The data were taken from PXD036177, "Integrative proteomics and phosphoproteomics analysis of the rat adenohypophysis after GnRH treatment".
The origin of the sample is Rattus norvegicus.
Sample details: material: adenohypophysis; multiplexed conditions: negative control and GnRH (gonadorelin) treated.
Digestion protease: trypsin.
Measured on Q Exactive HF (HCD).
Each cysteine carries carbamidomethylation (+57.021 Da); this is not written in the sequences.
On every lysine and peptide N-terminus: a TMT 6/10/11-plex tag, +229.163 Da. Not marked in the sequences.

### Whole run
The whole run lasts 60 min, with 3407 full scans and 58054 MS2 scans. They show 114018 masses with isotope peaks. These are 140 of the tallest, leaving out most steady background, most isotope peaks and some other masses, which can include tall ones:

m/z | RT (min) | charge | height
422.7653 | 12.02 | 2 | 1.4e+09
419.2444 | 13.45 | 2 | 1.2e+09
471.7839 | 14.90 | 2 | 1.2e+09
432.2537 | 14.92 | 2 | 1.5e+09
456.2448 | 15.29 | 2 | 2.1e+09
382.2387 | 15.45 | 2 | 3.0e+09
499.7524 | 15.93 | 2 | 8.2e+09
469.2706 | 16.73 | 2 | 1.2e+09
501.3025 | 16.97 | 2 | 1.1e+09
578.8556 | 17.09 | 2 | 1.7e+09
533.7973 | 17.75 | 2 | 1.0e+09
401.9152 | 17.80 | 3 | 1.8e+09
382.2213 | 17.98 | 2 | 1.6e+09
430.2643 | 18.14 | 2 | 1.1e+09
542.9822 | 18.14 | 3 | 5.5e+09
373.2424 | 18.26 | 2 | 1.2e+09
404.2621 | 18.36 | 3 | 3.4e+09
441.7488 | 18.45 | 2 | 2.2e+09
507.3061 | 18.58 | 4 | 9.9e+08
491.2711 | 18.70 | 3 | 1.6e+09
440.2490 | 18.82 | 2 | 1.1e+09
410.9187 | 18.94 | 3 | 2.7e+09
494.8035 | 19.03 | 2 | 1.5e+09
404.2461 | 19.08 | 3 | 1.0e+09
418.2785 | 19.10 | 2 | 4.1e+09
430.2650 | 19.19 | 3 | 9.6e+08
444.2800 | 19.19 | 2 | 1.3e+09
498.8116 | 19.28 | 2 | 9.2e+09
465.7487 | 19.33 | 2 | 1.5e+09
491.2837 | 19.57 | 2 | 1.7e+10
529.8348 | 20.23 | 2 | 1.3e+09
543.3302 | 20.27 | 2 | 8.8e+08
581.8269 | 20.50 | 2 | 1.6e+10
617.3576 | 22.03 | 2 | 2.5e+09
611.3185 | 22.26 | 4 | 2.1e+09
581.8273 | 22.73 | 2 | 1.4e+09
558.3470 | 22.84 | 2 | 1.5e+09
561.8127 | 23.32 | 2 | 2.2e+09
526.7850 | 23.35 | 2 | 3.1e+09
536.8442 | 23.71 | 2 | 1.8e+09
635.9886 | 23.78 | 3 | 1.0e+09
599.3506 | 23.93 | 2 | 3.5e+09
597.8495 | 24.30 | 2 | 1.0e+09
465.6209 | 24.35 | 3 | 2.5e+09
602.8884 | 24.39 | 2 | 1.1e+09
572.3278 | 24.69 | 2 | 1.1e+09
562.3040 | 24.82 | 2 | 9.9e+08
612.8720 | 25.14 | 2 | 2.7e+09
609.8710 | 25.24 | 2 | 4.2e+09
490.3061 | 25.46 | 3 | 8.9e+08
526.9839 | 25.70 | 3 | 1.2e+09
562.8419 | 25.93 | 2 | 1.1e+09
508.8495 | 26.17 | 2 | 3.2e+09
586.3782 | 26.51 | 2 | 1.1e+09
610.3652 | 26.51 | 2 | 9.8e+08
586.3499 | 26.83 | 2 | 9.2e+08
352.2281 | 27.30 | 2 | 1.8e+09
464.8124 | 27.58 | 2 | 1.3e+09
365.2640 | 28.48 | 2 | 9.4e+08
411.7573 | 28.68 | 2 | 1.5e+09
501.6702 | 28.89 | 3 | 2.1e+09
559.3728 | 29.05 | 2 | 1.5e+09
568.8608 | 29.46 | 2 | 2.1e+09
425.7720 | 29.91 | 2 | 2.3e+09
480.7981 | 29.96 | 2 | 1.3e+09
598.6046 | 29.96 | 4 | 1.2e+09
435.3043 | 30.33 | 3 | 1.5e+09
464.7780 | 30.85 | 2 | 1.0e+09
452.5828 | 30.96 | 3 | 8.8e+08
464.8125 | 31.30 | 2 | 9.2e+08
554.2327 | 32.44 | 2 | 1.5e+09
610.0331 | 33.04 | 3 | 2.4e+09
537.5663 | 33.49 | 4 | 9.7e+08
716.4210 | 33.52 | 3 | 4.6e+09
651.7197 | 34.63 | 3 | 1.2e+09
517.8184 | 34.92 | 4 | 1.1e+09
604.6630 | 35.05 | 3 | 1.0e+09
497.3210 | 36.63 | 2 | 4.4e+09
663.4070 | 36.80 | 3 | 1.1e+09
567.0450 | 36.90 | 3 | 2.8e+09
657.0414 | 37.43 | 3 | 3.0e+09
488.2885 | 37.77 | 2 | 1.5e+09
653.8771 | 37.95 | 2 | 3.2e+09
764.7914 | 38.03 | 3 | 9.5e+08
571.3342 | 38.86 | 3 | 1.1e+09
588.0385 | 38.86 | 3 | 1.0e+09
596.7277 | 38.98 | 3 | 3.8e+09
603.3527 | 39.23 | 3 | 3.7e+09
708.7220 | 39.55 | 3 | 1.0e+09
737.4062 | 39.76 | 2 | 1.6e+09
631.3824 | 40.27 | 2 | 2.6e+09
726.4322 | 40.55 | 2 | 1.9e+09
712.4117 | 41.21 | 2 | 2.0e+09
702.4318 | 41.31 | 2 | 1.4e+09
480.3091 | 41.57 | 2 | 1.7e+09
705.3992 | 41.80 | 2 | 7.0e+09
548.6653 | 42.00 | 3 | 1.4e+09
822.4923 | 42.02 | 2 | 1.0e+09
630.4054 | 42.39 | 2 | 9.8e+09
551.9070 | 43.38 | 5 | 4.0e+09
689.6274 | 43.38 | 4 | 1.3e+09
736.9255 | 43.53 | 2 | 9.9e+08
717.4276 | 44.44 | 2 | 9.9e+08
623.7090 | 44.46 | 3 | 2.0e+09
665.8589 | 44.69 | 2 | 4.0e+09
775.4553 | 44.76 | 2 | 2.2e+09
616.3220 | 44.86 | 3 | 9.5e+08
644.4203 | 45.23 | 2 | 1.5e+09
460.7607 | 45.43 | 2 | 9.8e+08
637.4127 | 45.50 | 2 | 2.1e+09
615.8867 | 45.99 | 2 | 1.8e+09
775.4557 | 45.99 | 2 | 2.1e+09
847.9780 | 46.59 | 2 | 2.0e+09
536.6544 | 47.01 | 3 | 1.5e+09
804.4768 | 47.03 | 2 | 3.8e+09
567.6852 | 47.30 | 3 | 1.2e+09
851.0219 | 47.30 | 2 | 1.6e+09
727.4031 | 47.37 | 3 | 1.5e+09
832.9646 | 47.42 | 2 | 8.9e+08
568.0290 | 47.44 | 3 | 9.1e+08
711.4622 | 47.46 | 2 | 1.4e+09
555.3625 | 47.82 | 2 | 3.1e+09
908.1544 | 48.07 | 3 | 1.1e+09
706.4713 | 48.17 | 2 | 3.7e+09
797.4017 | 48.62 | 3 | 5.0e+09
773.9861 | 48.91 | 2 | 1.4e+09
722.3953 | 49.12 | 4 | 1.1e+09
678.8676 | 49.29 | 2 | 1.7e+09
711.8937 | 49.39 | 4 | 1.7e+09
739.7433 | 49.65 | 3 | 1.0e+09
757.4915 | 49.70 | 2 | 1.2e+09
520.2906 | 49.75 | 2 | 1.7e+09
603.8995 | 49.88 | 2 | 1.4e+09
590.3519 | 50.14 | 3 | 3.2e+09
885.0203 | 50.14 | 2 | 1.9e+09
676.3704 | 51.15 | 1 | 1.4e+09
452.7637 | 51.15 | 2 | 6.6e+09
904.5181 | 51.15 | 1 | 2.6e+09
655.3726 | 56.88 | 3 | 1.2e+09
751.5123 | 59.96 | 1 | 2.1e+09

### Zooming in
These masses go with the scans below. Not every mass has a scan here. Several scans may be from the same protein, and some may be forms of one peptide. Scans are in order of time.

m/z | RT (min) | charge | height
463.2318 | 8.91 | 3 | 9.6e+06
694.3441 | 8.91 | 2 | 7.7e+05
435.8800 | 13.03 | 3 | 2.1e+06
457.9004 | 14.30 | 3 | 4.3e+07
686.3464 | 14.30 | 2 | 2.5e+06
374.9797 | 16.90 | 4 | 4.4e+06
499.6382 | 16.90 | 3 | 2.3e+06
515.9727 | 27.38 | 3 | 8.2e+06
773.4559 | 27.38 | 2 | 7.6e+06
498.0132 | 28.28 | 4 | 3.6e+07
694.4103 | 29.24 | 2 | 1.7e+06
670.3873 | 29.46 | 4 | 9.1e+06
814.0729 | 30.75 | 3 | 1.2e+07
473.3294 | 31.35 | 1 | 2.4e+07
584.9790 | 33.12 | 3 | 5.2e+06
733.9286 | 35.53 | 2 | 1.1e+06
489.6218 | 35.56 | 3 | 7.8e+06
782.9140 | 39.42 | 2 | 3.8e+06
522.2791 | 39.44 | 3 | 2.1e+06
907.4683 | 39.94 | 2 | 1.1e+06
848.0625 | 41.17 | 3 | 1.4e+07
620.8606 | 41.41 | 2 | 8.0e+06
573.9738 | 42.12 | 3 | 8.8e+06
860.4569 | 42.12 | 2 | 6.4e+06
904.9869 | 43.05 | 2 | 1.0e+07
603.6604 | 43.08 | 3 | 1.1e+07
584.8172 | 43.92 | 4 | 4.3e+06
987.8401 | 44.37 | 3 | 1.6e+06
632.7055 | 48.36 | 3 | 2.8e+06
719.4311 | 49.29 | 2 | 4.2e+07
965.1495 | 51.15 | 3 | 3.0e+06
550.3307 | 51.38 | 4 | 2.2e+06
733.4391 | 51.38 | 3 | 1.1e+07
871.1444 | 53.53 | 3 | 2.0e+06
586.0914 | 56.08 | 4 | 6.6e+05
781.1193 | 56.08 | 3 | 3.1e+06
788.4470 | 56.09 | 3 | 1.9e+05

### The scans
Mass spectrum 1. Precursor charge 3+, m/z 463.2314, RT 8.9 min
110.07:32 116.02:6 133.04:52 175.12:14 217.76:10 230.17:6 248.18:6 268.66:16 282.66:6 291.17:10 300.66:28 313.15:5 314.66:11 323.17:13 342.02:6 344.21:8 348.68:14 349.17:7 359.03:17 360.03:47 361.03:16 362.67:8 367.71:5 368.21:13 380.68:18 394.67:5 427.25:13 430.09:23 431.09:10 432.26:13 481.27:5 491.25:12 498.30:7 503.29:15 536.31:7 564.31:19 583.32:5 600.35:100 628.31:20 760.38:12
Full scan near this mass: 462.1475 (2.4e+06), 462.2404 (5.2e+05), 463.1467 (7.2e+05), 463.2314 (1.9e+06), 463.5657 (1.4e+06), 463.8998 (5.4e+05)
Best candidate: NM[Oxidation]HCPASGIR
How sure: very high
Matched peaks: 110.07 = Imm-H; 133.04 = Imm-C(cam); 175.12 = y1; 230.17 = intact tag; 313.15 = int(PASG); 314.66 = b3++; 344.21 = b1; 394.67 = b4++; 427.25 = b2-CH4SO; 432.26 = y4; 491.25 = b2; 503.29 = y5; 564.31 = b3-CH4SO; 583.32 = y6-NH3; 600.35 = y6; 628.31 = b3; 760.38 = y7

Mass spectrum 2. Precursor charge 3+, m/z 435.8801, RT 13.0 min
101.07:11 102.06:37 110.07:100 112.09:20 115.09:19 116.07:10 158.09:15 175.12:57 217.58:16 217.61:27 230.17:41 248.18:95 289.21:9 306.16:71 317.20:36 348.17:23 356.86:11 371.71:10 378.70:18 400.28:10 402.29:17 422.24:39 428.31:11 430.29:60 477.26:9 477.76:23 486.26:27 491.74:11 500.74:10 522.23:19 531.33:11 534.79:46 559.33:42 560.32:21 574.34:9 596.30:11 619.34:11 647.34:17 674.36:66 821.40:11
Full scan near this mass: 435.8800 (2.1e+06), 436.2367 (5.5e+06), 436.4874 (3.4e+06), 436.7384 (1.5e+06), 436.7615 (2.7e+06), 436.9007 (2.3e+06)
Best candidate: IGCSHTDMR
How sure: very high
Matched peaks: 110.07 = Imm-H; 112.09 = Imm-R-NH3; 158.09 = y1-NH3; 175.12 = y1; 230.17 = intact tag; 306.16 = y2; 400.28 = b2; 491.74 = b7-H2O++; 500.74 = b7++; 522.23 = y4; 560.32 = b3; 619.34 = a4; 647.34 = b4

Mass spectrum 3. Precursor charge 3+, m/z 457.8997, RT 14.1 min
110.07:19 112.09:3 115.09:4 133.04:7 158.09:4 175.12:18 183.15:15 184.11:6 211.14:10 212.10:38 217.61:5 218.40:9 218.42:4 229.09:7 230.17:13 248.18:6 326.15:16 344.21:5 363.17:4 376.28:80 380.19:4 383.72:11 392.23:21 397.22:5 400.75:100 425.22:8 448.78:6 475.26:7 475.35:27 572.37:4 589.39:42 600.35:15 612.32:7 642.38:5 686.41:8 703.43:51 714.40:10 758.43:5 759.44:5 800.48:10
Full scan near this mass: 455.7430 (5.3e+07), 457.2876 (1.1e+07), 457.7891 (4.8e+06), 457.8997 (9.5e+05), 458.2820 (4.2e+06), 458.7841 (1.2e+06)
Against scan 1, the neutral mass is about 16.00 Da lighter. Shared peaks include scan 1's b1, y1 and y6. Shifted by that mass: that scan's b2 to 475.26, b3 to 612.32.
Best candidate: NMHCPASGIR
How sure: high
Matched peaks: 110.07 = Imm-H; 112.09 = Imm-R-NH3; 133.04 = Imm-C(cam); 158.09 = y1-NH3; 175.12 = y1; 230.17 = intact tag; 344.21 = b1; 475.26 = b2; 600.35 = y6; 612.32 = b3

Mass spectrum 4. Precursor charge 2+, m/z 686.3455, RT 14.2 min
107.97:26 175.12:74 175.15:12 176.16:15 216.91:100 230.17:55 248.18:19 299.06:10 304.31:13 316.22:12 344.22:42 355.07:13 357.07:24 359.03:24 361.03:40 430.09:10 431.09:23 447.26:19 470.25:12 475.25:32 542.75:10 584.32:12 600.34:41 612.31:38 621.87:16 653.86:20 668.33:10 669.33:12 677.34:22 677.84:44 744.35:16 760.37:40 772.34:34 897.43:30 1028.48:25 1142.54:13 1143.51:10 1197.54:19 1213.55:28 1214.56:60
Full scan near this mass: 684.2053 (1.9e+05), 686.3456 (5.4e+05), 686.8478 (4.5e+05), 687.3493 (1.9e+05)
Same neutral mass as scan 3, at another charge and at about the same time. Shared peaks include scan 3's b1, b2, b3, y1 and y6.
Best candidate: NMHCPASGIR
How sure: very high
Matched peaks: 175.12 = y1; 230.17 = intact tag; 316.22 = a1; 344.22 = b1; 447.26 = a2; 475.25 = b2; 542.75 = b8++; 584.32 = a3; 600.34 = y6; 612.31 = b3; 677.34 = precursor-H2O++; 677.84 = precursor-NH3++; 744.35 = a4; 760.37 = y7; 772.34 = b4; 897.43 = y8; 1028.48 = y9

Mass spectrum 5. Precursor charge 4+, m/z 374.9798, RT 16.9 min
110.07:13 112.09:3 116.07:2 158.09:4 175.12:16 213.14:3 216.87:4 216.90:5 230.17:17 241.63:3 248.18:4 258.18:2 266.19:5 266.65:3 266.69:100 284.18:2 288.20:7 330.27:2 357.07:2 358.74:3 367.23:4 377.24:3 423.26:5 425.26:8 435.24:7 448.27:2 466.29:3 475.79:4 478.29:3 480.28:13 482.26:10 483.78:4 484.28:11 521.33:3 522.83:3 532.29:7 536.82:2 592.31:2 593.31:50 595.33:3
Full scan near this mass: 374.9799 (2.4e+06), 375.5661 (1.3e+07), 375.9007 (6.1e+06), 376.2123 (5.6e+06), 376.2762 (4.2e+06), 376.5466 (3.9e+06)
Best candidate: EKENIHLR
How sure: very high
Matched peaks: 110.07 = Imm-H; 112.09 = Imm-R-NH3; 158.09 = y1-NH3; 175.12 = y1; 213.14 = y3++; 230.17 = intact tag; 288.20 = y2; 358.74 = b2++; 423.26 = b3++; 425.26 = y3; 480.28 = b4++; 536.82 = b5++

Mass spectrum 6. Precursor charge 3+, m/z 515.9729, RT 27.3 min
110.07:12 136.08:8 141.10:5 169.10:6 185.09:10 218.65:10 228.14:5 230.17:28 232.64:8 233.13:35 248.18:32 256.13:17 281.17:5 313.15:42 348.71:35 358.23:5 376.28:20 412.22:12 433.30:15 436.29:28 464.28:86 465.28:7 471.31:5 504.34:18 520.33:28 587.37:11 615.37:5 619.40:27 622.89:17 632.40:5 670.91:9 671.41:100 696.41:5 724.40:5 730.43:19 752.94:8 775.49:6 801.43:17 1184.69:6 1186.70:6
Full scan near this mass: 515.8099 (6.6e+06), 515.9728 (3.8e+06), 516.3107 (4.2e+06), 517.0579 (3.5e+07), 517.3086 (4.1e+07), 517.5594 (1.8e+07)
Best candidate: QLQSDLQQK
How sure: high
Matched peaks: 230.17 = intact tag; 358.23 = b1; 376.28 = y1; 471.31 = b2; 504.34 = y2; 615.37 = y3-NH3; 632.40 = y3; 801.43 = b5

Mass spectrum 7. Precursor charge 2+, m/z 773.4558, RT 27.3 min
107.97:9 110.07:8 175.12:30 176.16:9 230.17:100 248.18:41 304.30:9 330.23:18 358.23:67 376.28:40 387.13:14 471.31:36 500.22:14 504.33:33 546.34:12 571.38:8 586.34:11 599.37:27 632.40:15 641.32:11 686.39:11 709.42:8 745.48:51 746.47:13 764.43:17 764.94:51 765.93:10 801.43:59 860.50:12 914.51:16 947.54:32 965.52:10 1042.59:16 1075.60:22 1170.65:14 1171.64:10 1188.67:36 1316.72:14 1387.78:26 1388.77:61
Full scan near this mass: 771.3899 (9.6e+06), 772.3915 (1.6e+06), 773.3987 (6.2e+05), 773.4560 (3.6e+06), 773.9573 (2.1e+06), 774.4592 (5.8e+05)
The same neutral mass as scan 6, at another charge and at about the same time. Shared peaks include scan 6's b1, b2, b5, y1, y2 and y3.
Best candidate: QLQSDLQQK
How sure: very high
Matched peaks: 230.17 = intact tag; 330.23 = a1; 358.23 = b1; 376.28 = y1; 471.31 = b2; 504.33 = y2; 571.38 = a3; 586.34 = y8-NH3++; 599.37 = b3; 632.40 = y3; 745.48 = y4; 764.94 = precursor-NH3++; 801.43 = b5; 860.50 = y5; 914.51 = b6; 947.54 = y6; 1042.59 = b7; 1075.60 = y7; 1170.65 = b8; 1171.64 = y8-NH3; 1188.67 = y8

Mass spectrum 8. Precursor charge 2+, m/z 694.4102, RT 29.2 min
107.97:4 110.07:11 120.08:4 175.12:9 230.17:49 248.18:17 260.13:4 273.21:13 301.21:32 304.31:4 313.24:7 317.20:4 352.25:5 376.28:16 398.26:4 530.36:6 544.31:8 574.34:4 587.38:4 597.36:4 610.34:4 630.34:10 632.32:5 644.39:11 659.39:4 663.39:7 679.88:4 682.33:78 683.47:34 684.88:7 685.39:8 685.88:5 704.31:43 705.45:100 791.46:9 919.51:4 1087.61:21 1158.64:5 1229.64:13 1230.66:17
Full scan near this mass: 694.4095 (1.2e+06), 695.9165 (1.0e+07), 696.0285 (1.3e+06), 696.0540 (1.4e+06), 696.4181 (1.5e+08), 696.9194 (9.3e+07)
Best candidate: APAGAFGGPGK
How sure: very high
Matched peaks: 120.08 = Imm-F; 230.17 = intact tag; 273.21 = a1; 301.21 = b1; 376.28 = y1; 398.26 = b2; 530.36 = y3; 544.31 = y10++; 587.38 = y4; 597.36 = b5; 644.39 = y5; 791.46 = y6; 919.51 = y8; 1087.61 = y10

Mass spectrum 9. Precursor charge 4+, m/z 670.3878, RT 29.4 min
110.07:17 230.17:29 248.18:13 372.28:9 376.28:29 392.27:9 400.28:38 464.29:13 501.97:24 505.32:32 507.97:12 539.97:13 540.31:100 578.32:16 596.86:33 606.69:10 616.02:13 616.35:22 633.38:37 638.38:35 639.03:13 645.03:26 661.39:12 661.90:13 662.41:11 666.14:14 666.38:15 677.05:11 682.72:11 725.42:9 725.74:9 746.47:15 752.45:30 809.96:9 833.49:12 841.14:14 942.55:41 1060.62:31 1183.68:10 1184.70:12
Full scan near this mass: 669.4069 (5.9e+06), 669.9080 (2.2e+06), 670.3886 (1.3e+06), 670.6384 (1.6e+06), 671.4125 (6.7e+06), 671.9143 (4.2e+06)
Best candidate: SKPMKEDN[Deamidated]NLSLQEK
How sure: high
Matched peaks: 230.17 = intact tag; 376.28 = y1; 501.97 = b7+++; 505.32 = y2; 540.31 = b8+++; 578.32 = b9+++; 616.02 = b10+++; 616.35 = y3-NH3; 633.38 = y3; 645.03 = b11+++; 682.72 = b12+++; 746.47 = y4; 752.45 = b7++; 809.96 = b8++; 833.49 = y5; 1060.62 = y7

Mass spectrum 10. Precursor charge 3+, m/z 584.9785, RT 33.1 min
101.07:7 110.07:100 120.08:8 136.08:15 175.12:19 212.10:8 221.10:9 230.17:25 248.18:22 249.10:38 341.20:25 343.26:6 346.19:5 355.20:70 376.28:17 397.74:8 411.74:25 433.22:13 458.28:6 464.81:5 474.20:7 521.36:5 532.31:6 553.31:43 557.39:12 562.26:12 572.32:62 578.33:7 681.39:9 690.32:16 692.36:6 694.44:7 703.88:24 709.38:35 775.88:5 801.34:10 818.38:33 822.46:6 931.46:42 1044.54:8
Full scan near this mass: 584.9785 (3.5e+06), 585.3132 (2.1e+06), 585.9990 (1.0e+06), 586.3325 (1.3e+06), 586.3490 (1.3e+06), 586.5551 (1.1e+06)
Best candidate: DLNHLLQQESGNR
How sure: very high
Matched peaks: 101.07 = Imm-Q; 110.07 = Imm-H; 175.12 = y1; 230.17 = intact tag; 346.19 = y3; 355.20 = b4++; 411.74 = b5++; 433.22 = y4; 458.28 = b2; 532.31 = b7++; 562.26 = y5; 572.32 = b3; 681.39 = a4; 690.32 = y6; 692.36 = b4-NH3; 709.38 = b4; 801.34 = y7-NH3; 818.38 = y7; 822.46 = b5; 931.46 = y8; 1044.54 = y9

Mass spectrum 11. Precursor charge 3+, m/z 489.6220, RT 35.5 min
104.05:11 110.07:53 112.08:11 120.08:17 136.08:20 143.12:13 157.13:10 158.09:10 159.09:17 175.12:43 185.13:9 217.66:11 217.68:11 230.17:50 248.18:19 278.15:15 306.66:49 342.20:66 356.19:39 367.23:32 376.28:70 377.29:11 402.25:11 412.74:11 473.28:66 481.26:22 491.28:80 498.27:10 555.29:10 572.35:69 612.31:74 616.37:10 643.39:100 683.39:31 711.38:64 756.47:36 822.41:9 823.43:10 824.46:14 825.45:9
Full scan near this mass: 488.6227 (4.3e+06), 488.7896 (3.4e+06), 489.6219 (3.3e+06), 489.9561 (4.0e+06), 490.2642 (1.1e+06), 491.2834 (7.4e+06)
Best candidate: HMGGVLAVANIR
How sure: very high
Matched peaks: 104.05 = Imm-M; 110.07 = Imm-H; 157.13 = int(LA-CO); 158.09 = y1-NH3; 175.12 = y1; 185.13 = int(LA); 230.17 = intact tag; 278.15 = b3++; 306.66 = b4++; 356.19 = b5++; 367.23 = b1; 402.25 = y3; 412.74 = b6++; 473.28 = y4; 498.27 = b2; 555.29 = b3; 572.35 = y5; 612.31 = b4; 643.39 = y6; 683.39 = a5; 711.38 = b5; 756.47 = y7; 824.46 = b6

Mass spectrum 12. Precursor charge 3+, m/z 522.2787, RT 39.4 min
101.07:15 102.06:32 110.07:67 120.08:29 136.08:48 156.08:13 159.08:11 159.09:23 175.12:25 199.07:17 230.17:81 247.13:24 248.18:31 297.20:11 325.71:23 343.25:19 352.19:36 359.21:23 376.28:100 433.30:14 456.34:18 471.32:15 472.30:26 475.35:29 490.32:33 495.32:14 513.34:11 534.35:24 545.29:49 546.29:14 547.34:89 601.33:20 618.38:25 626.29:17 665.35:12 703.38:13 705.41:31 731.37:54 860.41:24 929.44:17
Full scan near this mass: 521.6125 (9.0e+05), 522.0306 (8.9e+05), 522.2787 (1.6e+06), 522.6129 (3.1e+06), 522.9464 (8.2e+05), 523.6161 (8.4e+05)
Best candidate: EWWESAGNK
How sure: very high
Matched peaks: 102.06 = Imm-E; 159.08 = int(SA); 159.09 = Imm-W; 230.17 = intact tag; 359.21 = b1; 376.28 = y1; 490.32 = y2; 545.29 = b2; 547.34 = y3; 618.38 = y4; 703.38 = a3; 705.41 = y5; 731.37 = b3; 860.41 = b4; 929.44 = b5-H2O

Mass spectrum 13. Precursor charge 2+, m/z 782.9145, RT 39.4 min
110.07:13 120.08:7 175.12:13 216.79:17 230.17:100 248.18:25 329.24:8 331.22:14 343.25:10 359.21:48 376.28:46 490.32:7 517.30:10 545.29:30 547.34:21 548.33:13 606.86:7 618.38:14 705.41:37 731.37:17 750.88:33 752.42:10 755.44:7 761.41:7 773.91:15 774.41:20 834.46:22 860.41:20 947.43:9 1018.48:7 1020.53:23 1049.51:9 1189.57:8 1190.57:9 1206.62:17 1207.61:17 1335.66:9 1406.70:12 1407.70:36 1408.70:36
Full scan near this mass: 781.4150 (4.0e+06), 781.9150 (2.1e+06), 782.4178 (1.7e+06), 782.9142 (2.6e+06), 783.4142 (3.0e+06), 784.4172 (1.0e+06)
Same neutral mass as scan 12, in a different charge state and at about the same time. The peaks in common include that scan's b2, b3, b4, y1, y2, y3, y4 and y5.
Best candidate: EWWESAGNK
How sure: very high
Matched peaks: 230.17 = intact tag; 331.22 = a1; 359.21 = b1; 376.28 = y1; 490.32 = y2; 517.30 = a2; 545.29 = b2; 547.34 = y3; 618.38 = y4; 705.41 = y5; 731.37 = b3; 773.91 = precursor-H2O++; 774.41 = precursor-NH3++; 834.46 = y6; 860.41 = b4; 1018.48 = b6; 1020.53 = y7; 1189.57 = y8-NH3; 1190.57 = y8-NH3 M+1; 1206.62 = y8

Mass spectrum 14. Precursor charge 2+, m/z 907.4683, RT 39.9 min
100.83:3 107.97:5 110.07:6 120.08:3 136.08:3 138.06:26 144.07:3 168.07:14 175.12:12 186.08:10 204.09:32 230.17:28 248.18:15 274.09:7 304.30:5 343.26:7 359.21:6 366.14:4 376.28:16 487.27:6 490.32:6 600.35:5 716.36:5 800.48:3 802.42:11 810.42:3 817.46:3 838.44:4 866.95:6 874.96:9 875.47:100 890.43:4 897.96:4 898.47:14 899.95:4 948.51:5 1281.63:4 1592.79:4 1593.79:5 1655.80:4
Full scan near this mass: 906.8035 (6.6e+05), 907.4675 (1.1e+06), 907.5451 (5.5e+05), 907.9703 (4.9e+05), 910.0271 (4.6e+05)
Best candidate: EQLSDM[Oxidation]MMINK
How sure: very low
Alternatives: EQLSDMM[Oxidation]MINK (very low); EQLSDMMM[Oxidation]INK (very low)
The doubt is over which residue is modified.
Matched peaks under the best match: 230.17 = intact tag; 359.21 = b1; 376.28 = y1; 487.27 = b2; 490.32 = y2; 600.35 = b3; 802.42 = b5; 875.47 = precursor-CH4SO++

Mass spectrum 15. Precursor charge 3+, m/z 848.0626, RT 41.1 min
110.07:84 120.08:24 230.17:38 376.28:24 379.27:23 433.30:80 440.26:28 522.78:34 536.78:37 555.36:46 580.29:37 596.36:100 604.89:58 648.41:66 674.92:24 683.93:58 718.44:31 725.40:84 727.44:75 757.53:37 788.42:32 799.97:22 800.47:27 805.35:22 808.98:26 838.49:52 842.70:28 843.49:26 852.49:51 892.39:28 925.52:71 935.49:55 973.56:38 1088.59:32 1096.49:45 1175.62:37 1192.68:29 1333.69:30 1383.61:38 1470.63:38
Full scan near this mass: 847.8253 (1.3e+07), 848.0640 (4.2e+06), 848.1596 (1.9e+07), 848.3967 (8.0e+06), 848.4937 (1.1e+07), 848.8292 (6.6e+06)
Best candidate: DLLGCFHSGTEGFSGEGCQVR
How sure: high
Matched peaks: 110.07 = Imm-H; 120.08 = Imm-F; 230.17 = intact tag; 536.78 = b7++; 580.29 = b8++; 788.42 = b5; 892.39 = y8; 935.49 = b6; 1096.49 = y10; 1383.61 = y13; 1470.63 = y14
Likely also present: GKLPGPTVSASYSLEYGK, charge 3, m/z 847.83; its peaks: 376.28 = y1; 433.30 = y2; 596.36 = y3; 725.40 = y4; 757.53 = b3; 838.49 = y5; 925.52 = y6; 1088.59 = y7; 1175.62 = y8; 1333.69 = y10

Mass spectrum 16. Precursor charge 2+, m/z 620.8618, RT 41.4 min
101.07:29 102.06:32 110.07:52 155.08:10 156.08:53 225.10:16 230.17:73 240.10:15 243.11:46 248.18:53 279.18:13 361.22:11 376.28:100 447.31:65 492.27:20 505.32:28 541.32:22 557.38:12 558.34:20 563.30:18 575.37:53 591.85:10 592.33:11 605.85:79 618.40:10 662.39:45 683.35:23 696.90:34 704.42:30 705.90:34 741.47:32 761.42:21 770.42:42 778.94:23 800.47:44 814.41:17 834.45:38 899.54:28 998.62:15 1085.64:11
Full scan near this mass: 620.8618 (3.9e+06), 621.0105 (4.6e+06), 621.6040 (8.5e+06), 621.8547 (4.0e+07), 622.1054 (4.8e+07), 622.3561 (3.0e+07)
Best candidate: ITLQDVVSH
How sure: very high
Matched peaks: 101.07 = Imm-Q; 110.07 = Imm-H; 156.08 = y1; 225.10 = y2-H2O; 230.17 = intact tag; 243.11 = y2; 557.38 = b3; 800.47 = b5; 899.54 = b6; 998.62 = b7; 1085.64 = b8

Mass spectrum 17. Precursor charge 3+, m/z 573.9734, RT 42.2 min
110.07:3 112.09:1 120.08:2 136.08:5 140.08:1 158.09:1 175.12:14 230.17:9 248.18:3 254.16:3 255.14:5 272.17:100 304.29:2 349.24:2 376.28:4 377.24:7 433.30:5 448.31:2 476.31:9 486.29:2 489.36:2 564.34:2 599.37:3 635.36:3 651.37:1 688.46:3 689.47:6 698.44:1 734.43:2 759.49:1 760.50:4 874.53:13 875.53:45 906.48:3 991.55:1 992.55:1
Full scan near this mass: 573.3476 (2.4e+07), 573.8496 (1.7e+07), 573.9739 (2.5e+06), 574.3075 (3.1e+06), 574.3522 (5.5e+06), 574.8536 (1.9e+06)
Best candidate: EYLVGDYSMGK
How sure: high
Matched peaks: 136.08 = Imm-Y; 230.17 = intact tag; 376.28 = y1; 433.30 = y2; 564.34 = y3; 635.36 = b3; 651.37 = y4; 734.43 = b4; 906.48 = b6

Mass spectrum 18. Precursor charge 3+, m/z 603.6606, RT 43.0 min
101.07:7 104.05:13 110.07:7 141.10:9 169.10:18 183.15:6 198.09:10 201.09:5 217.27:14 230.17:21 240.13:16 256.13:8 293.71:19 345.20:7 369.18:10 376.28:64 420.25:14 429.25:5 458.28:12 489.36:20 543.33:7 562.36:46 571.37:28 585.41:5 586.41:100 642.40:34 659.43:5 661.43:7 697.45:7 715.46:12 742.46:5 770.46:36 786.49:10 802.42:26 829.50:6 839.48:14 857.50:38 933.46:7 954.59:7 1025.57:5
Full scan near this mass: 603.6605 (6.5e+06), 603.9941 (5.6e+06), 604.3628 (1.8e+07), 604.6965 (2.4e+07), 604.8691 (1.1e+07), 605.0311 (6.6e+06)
Best candidate: ALESGDMNTVWK
How sure: very high
Matched peaks: 104.05 = Imm-M; 230.17 = intact tag; 376.28 = y1; 543.33 = b3; 562.36 = y2; 661.43 = y3; 802.42 = b6; 933.46 = b7

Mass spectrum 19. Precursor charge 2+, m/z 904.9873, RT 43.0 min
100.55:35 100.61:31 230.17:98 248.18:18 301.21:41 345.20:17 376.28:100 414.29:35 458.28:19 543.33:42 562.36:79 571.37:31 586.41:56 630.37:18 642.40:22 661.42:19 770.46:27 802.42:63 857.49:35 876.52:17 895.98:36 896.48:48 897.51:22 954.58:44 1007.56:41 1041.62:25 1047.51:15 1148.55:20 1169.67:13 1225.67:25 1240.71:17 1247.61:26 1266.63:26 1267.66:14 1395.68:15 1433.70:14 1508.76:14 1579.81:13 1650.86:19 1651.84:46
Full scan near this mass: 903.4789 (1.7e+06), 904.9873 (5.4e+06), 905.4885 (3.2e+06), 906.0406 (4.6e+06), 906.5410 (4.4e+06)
Same neutral mass as scan 18, at another charge and at about the same time. The peaks in common include scan 18's b3, b6, y1, y2 and y3.
Best candidate: ALESGDMNTVWK
How sure: very high
Matched peaks: 230.17 = intact tag; 301.21 = b1; 376.28 = y1; 414.29 = b2; 543.33 = b3; 562.36 = y2; 630.37 = b4; 661.42 = y3; 802.42 = b6; 876.52 = y5; 895.98 = precursor-H2O++; 896.48 = precursor-NH3++; 1007.56 = y6; 1148.55 = b9; 1247.61 = b10; 1266.63 = y9; 1395.68 = y10; 1433.70 = b11; 1508.76 = y11

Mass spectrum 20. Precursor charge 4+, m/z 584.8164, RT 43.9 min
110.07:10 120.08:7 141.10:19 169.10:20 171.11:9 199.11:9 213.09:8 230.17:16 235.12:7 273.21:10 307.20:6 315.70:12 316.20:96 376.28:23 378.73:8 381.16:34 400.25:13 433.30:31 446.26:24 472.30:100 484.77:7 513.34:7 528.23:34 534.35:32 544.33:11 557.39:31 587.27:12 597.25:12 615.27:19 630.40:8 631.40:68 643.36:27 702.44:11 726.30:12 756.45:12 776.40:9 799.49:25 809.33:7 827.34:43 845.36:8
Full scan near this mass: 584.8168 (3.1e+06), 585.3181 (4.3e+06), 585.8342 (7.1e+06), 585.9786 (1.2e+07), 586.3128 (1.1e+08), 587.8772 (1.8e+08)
Best candidate: CWSLVAPHLVEAACHK
How sure: low
Matched peaks: 110.07 = Imm-H; 230.17 = intact tag; 376.28 = y1; 513.34 = y2; 776.40 = b4

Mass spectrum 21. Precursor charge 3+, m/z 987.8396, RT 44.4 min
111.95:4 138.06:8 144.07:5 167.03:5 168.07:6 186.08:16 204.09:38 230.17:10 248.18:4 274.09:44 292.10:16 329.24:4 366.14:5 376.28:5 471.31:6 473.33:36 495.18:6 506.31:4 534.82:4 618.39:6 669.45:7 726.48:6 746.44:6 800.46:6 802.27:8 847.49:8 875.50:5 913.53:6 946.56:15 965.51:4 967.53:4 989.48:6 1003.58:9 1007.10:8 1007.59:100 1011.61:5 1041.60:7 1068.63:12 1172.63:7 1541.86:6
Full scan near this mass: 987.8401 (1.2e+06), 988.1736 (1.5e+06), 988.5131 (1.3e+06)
Best candidate: VAAFQTVGPTSGPVPK, carrying O-linked sugar of composition HexNAc1Hex1NeuAc2 (+947.323 Da) at an undetermined site
How sure: high
Matched peaks: 138.06 = oxonium HexNAc fragment; 144.07 = oxonium HexNAc fragment; 168.07 = oxonium HexNAc-2H2O; 186.08 = oxonium HexNAc-H2O; 204.09 = oxonium HexNAc; 230.17 = intact tag; 274.09 = oxonium NeuAc-H2O; 292.10 = oxonium NeuAc; 329.24 = b1; 366.14 = oxonium HexHexNAc; 376.28 = y1; 471.31 = b3; 473.33 = y2; 506.31 = y8++; 534.82 = y9++; 618.39 = b4; 669.45 = y4; 726.48 = y5; 746.44 = b5; 847.49 = b6; 946.56 = b7; 1003.58 = b8; 1007.59 = Y0++; 1011.61 = y8; 1068.63 = y9; 1541.86 = b14

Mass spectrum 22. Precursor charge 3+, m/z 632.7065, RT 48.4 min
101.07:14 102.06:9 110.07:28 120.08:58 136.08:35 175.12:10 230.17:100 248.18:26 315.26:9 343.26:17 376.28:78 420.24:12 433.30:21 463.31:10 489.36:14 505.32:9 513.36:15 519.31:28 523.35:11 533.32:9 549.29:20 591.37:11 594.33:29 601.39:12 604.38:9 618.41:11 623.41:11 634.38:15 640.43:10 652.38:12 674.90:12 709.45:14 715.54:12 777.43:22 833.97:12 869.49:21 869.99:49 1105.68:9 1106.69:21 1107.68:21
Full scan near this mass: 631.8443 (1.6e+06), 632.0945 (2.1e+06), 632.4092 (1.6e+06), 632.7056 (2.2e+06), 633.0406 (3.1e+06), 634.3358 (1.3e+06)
Best candidate: LGLAPQIQDLYGK and a sodium ion in place of a proton (+21.982 Da), position not fixed by the fragments
How sure: low
Matched peaks: 101.07 = Imm-Q; 136.08 = Imm-Y; 230.17 = intact tag; 315.26 = a1; 343.26 = b1; 376.28 = y1; 433.30 = y2; 513.36 = b3; 709.45 = y4; 777.43 = y12++

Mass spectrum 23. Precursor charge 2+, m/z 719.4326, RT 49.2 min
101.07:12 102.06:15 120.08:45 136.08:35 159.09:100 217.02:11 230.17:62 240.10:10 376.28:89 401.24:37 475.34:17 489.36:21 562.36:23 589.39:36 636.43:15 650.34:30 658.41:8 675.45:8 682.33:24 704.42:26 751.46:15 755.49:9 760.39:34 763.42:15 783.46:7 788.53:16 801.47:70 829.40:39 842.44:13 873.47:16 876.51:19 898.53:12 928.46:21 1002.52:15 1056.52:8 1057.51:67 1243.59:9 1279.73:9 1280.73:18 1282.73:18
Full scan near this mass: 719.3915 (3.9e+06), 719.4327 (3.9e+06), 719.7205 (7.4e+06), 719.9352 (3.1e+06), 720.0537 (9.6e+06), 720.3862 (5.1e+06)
Best candidate: GFTDLIWK
How sure: very high
Matched peaks: 120.08 = Imm-F; 159.09 = Imm-W; 230.17 = intact tag; 376.28 = y1; 562.36 = y2; 650.34 = b4; 658.41 = y3-NH3; 675.45 = y3; 763.42 = b5; 788.53 = y4; 876.51 = b6

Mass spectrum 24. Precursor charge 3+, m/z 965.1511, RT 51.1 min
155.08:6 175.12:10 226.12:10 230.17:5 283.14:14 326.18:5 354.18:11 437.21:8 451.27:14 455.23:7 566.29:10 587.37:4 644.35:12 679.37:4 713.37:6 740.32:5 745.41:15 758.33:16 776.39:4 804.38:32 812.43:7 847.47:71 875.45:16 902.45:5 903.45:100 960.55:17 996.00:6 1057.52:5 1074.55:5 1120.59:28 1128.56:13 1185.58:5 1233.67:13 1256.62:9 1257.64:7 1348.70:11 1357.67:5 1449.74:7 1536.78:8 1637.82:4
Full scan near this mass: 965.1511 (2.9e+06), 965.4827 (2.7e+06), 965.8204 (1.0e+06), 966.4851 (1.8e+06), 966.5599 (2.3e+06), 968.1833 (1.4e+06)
Best candidate: EIGDCVPGAGATSTDLCLPALDYLR
How sure: very high
Matched peaks: 155.08 = int(PG); 175.12 = y1; 226.12 = int(PGA); 230.17 = intact tag; 283.14 = int(PGAG); 354.18 = int(PGAGA); 451.27 = y3; 455.23 = int(PGAGAT); 566.29 = y4; 644.35 = b4; 804.38 = b5; 847.47 = y7; 875.45 = a6; 903.45 = b6; 960.55 = y8; 996.00 = y19++; 1057.52 = b8; 1120.59 = y9; 1128.56 = b9; 1185.58 = b10; 1233.67 = y10; 1256.62 = b11; 1348.70 = y11; 1357.67 = b12; 1449.74 = y12; 1536.78 = y13; 1637.82 = y14

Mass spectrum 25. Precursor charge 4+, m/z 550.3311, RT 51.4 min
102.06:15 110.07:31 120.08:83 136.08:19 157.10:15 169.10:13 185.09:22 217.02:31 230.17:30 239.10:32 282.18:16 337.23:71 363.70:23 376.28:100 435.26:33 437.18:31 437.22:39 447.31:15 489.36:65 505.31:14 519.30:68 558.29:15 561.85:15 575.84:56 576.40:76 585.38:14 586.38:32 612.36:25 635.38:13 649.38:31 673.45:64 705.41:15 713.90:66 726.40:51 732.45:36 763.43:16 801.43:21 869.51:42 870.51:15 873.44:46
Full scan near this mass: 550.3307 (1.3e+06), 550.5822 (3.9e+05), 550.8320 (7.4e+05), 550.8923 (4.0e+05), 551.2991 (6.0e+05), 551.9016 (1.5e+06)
Best candidate: ELLFHPALFEVPSLK
How sure: very high
Matched peaks: 102.06 = Imm-E; 110.07 = Imm-H; 120.08 = Imm-F; 157.10 = int(PS-CO); 169.10 = int(PA); 185.09 = int(PS); 230.17 = intact tag; 282.18 = int(PAL); 337.23 = y4++; 376.28 = y1; 435.26 = b5++; 489.36 = y2; 519.30 = b7++; 558.29 = int(PALFE); 575.84 = b8++; 585.38 = b3; 649.38 = b9++; 673.45 = y4; 713.90 = b10++; 732.45 = b4; 763.43 = b11++; 869.51 = b5

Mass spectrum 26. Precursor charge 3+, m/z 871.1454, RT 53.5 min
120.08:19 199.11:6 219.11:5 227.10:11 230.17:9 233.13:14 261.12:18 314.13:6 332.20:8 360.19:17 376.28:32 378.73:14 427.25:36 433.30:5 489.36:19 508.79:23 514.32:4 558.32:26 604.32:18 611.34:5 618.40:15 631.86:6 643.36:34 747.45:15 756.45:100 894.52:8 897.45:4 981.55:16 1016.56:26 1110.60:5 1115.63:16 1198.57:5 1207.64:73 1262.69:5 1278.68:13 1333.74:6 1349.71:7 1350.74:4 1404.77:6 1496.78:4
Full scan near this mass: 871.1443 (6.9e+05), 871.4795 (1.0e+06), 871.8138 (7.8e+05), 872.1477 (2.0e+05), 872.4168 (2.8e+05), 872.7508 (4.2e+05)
Best candidate: AAAAELPYVFAAPESFEELK
How sure: very high
Matched peaks: 120.08 = Imm-F; 199.11 = int(PE-CO); 219.11 = int(FA); 227.10 = int(PE); 230.17 = intact tag; 233.13 = int(PY-CO); 261.12 = int(PY); 314.13 = int(PES); 360.19 = int(PYV); 376.28 = y1; 489.36 = y2; 514.32 = b4; 604.32 = y8++; 618.40 = y3; 643.36 = b5; 747.45 = y4; 756.45 = b6; 894.52 = y5; 981.55 = y6; 1016.56 = b8; 1110.60 = y7; 1115.63 = b9; 1207.64 = y8; 1262.69 = b10; 1278.68 = y9; 1333.74 = b11; 1349.71 = y10; 1404.77 = b12; 1496.78 = y11

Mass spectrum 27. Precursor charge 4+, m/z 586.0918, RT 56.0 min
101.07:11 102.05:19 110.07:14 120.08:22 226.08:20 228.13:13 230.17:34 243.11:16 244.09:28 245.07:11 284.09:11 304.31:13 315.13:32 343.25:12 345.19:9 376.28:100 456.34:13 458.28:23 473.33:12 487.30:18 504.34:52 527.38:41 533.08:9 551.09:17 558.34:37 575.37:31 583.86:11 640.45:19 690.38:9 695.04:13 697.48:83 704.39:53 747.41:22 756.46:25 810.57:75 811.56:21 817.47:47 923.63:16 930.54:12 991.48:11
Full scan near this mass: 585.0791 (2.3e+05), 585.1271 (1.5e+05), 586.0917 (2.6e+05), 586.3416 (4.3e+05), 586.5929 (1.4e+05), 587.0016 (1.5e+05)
Best candidate: ILAIGLINEALDEGDAQK
How sure: very high
Matched peaks: 101.07 = Imm-Q; 102.05 = Imm-E; 226.08 = int(NE-H2O); 228.13 = int(IN); 230.17 = intact tag; 244.09 = int(NE); 245.07 = int(DE); 315.13 = int(NEA); 343.25 = b1; 376.28 = y1; 456.34 = b2; 487.30 = y2-NH3; 504.34 = y2; 527.38 = b3; 558.34 = y3-NH3; 575.37 = y3; 640.45 = b4; 697.48 = b5; 747.41 = y5; 810.57 = b6; 923.63 = b7; 991.48 = y7

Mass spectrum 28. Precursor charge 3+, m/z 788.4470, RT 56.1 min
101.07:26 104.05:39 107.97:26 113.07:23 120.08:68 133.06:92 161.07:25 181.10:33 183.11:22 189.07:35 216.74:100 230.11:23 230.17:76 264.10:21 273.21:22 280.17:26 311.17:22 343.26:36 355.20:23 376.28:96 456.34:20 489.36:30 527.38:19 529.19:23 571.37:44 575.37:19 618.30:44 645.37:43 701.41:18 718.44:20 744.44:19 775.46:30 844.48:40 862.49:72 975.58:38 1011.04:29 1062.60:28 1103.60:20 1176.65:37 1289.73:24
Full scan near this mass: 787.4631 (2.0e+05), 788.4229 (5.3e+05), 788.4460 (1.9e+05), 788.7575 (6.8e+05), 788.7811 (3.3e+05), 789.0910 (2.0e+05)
Best candidate: not identified

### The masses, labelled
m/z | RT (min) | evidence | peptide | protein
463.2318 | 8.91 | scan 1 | NM[Oxidation]HCPASGIR | Spryd7
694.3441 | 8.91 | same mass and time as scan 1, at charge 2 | NM[Oxidation]HCPASGIR | Spryd7
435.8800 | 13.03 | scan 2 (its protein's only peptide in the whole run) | IGCSHTDMR | Nsmce2 (rests on one peptide)
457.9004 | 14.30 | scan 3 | NMHCPASGIR | Spryd7
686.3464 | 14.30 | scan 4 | NMHCPASGIR | Spryd7
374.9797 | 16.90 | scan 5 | EKENIHLR | Erc2
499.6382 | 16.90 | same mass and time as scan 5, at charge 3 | EKENIHLR | Erc2
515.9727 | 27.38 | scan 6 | QLQSDLQQK | Iqgap1
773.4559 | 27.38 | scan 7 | QLQSDLQQK | Iqgap1
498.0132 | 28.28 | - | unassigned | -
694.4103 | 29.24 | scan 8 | APAGAFGGPGK | Nop14
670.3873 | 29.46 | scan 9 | SKPMKEDN[Deamidated]NLSLQEK | Iqgap1
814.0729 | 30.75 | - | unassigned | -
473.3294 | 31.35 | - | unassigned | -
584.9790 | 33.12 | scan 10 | DLNHLLQQESGNR | Erc2
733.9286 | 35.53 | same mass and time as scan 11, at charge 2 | HMGGVLAVANIR | Prep
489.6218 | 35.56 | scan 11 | HMGGVLAVANIR | Prep
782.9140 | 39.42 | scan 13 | EWWESAGNK | Arfgef3
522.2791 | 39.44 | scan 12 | EWWESAGNK | Arfgef3
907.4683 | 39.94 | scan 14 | EQLSDM[Oxidation]MMINK (site uncertain) | Iqgap1
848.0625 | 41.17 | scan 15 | DLLGCFHSGTEGFSGEGCQVR | Arfgef3
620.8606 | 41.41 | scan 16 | ITLQDVVSH | Iqgap1
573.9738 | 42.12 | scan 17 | EYLVGDYSMGK | Arfgef3
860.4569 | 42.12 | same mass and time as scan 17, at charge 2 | EYLVGDYSMGK | Arfgef3
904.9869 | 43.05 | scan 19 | ALESGDMNTVWK | Iqgap1
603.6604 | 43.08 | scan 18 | ALESGDMNTVWK | Iqgap1
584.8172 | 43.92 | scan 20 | CWSLVAPHLVEAACHK (uncertain) | Arfgef3, if the peptide is right
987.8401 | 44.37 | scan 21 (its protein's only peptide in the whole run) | VAAFQTVGPTSGPVPK + O-linked sugar of composition HexNAc1Hex1NeuAc2 (+947.323 Da) (site open) | RIKEN cDNA 2510039O18 gene like (A0A8I5ZM35) (rests on one peptide)
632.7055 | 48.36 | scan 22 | LGLAPQIQDLYGK with a sodium ion in place of a proton (+21.982 Da); the site is not settled (only a guess) | Iqgap1, if the peptide is right
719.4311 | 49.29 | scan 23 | GFTDLIWK | Arfgef3
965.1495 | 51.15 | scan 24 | EIGDCVPGAGATSTDLCLPALDYLR | Arfgef3
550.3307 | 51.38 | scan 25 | ELLFHPALFEVPSLK | Nrbp1
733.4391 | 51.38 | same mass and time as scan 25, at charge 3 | ELLFHPALFEVPSLK | Nrbp1
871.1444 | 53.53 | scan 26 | AAAAELPYVFAAPESFEELK | Nop14
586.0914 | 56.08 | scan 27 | ILAIGLINEALDEGDAQK | Iqgap1
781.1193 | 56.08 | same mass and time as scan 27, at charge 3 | ILAIGLINEALDEGDAQK | Iqgap1
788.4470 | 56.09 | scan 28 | unassigned | -

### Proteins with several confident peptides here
- Scans 5 and 10: 2 peptides of ERC protein 2 (Erc2, Q8K3M6). These scans cover residues 237-249 and 350-357 of its 957 residues.
- Scans 6, 7, 9, 14, 16, 18, 19 and 27: 6 peptides of IQ motif containing GTPase activating protein 1 (Iqgap1, A0A8I6AJK7). These scans cover residues 468-476, 585-596, 658-675, 1044-1052, 1062-1072 and 1560-1574 of its 1776 residues. Scan 22 may belong here too.
- Scans 8 and 26: 2 peptides of Similar to 2610033H07Rik protein (Predicted), isoform CRA_b (Nop14, A6IK19). These scans cover residues 16-26 and 423-442 of its 862 residues.
- Scans 12, 13, 15, 17, 23 and 24: 5 peptides of ARFGEF family member 3 (Arfgef3, A0A8I5ZMK5). These scans cover residues 251-258, 1312-1322, 1368-1392, 1620-1640 and 1998-2006 of its 2171 residues. Scan 20 may belong here too.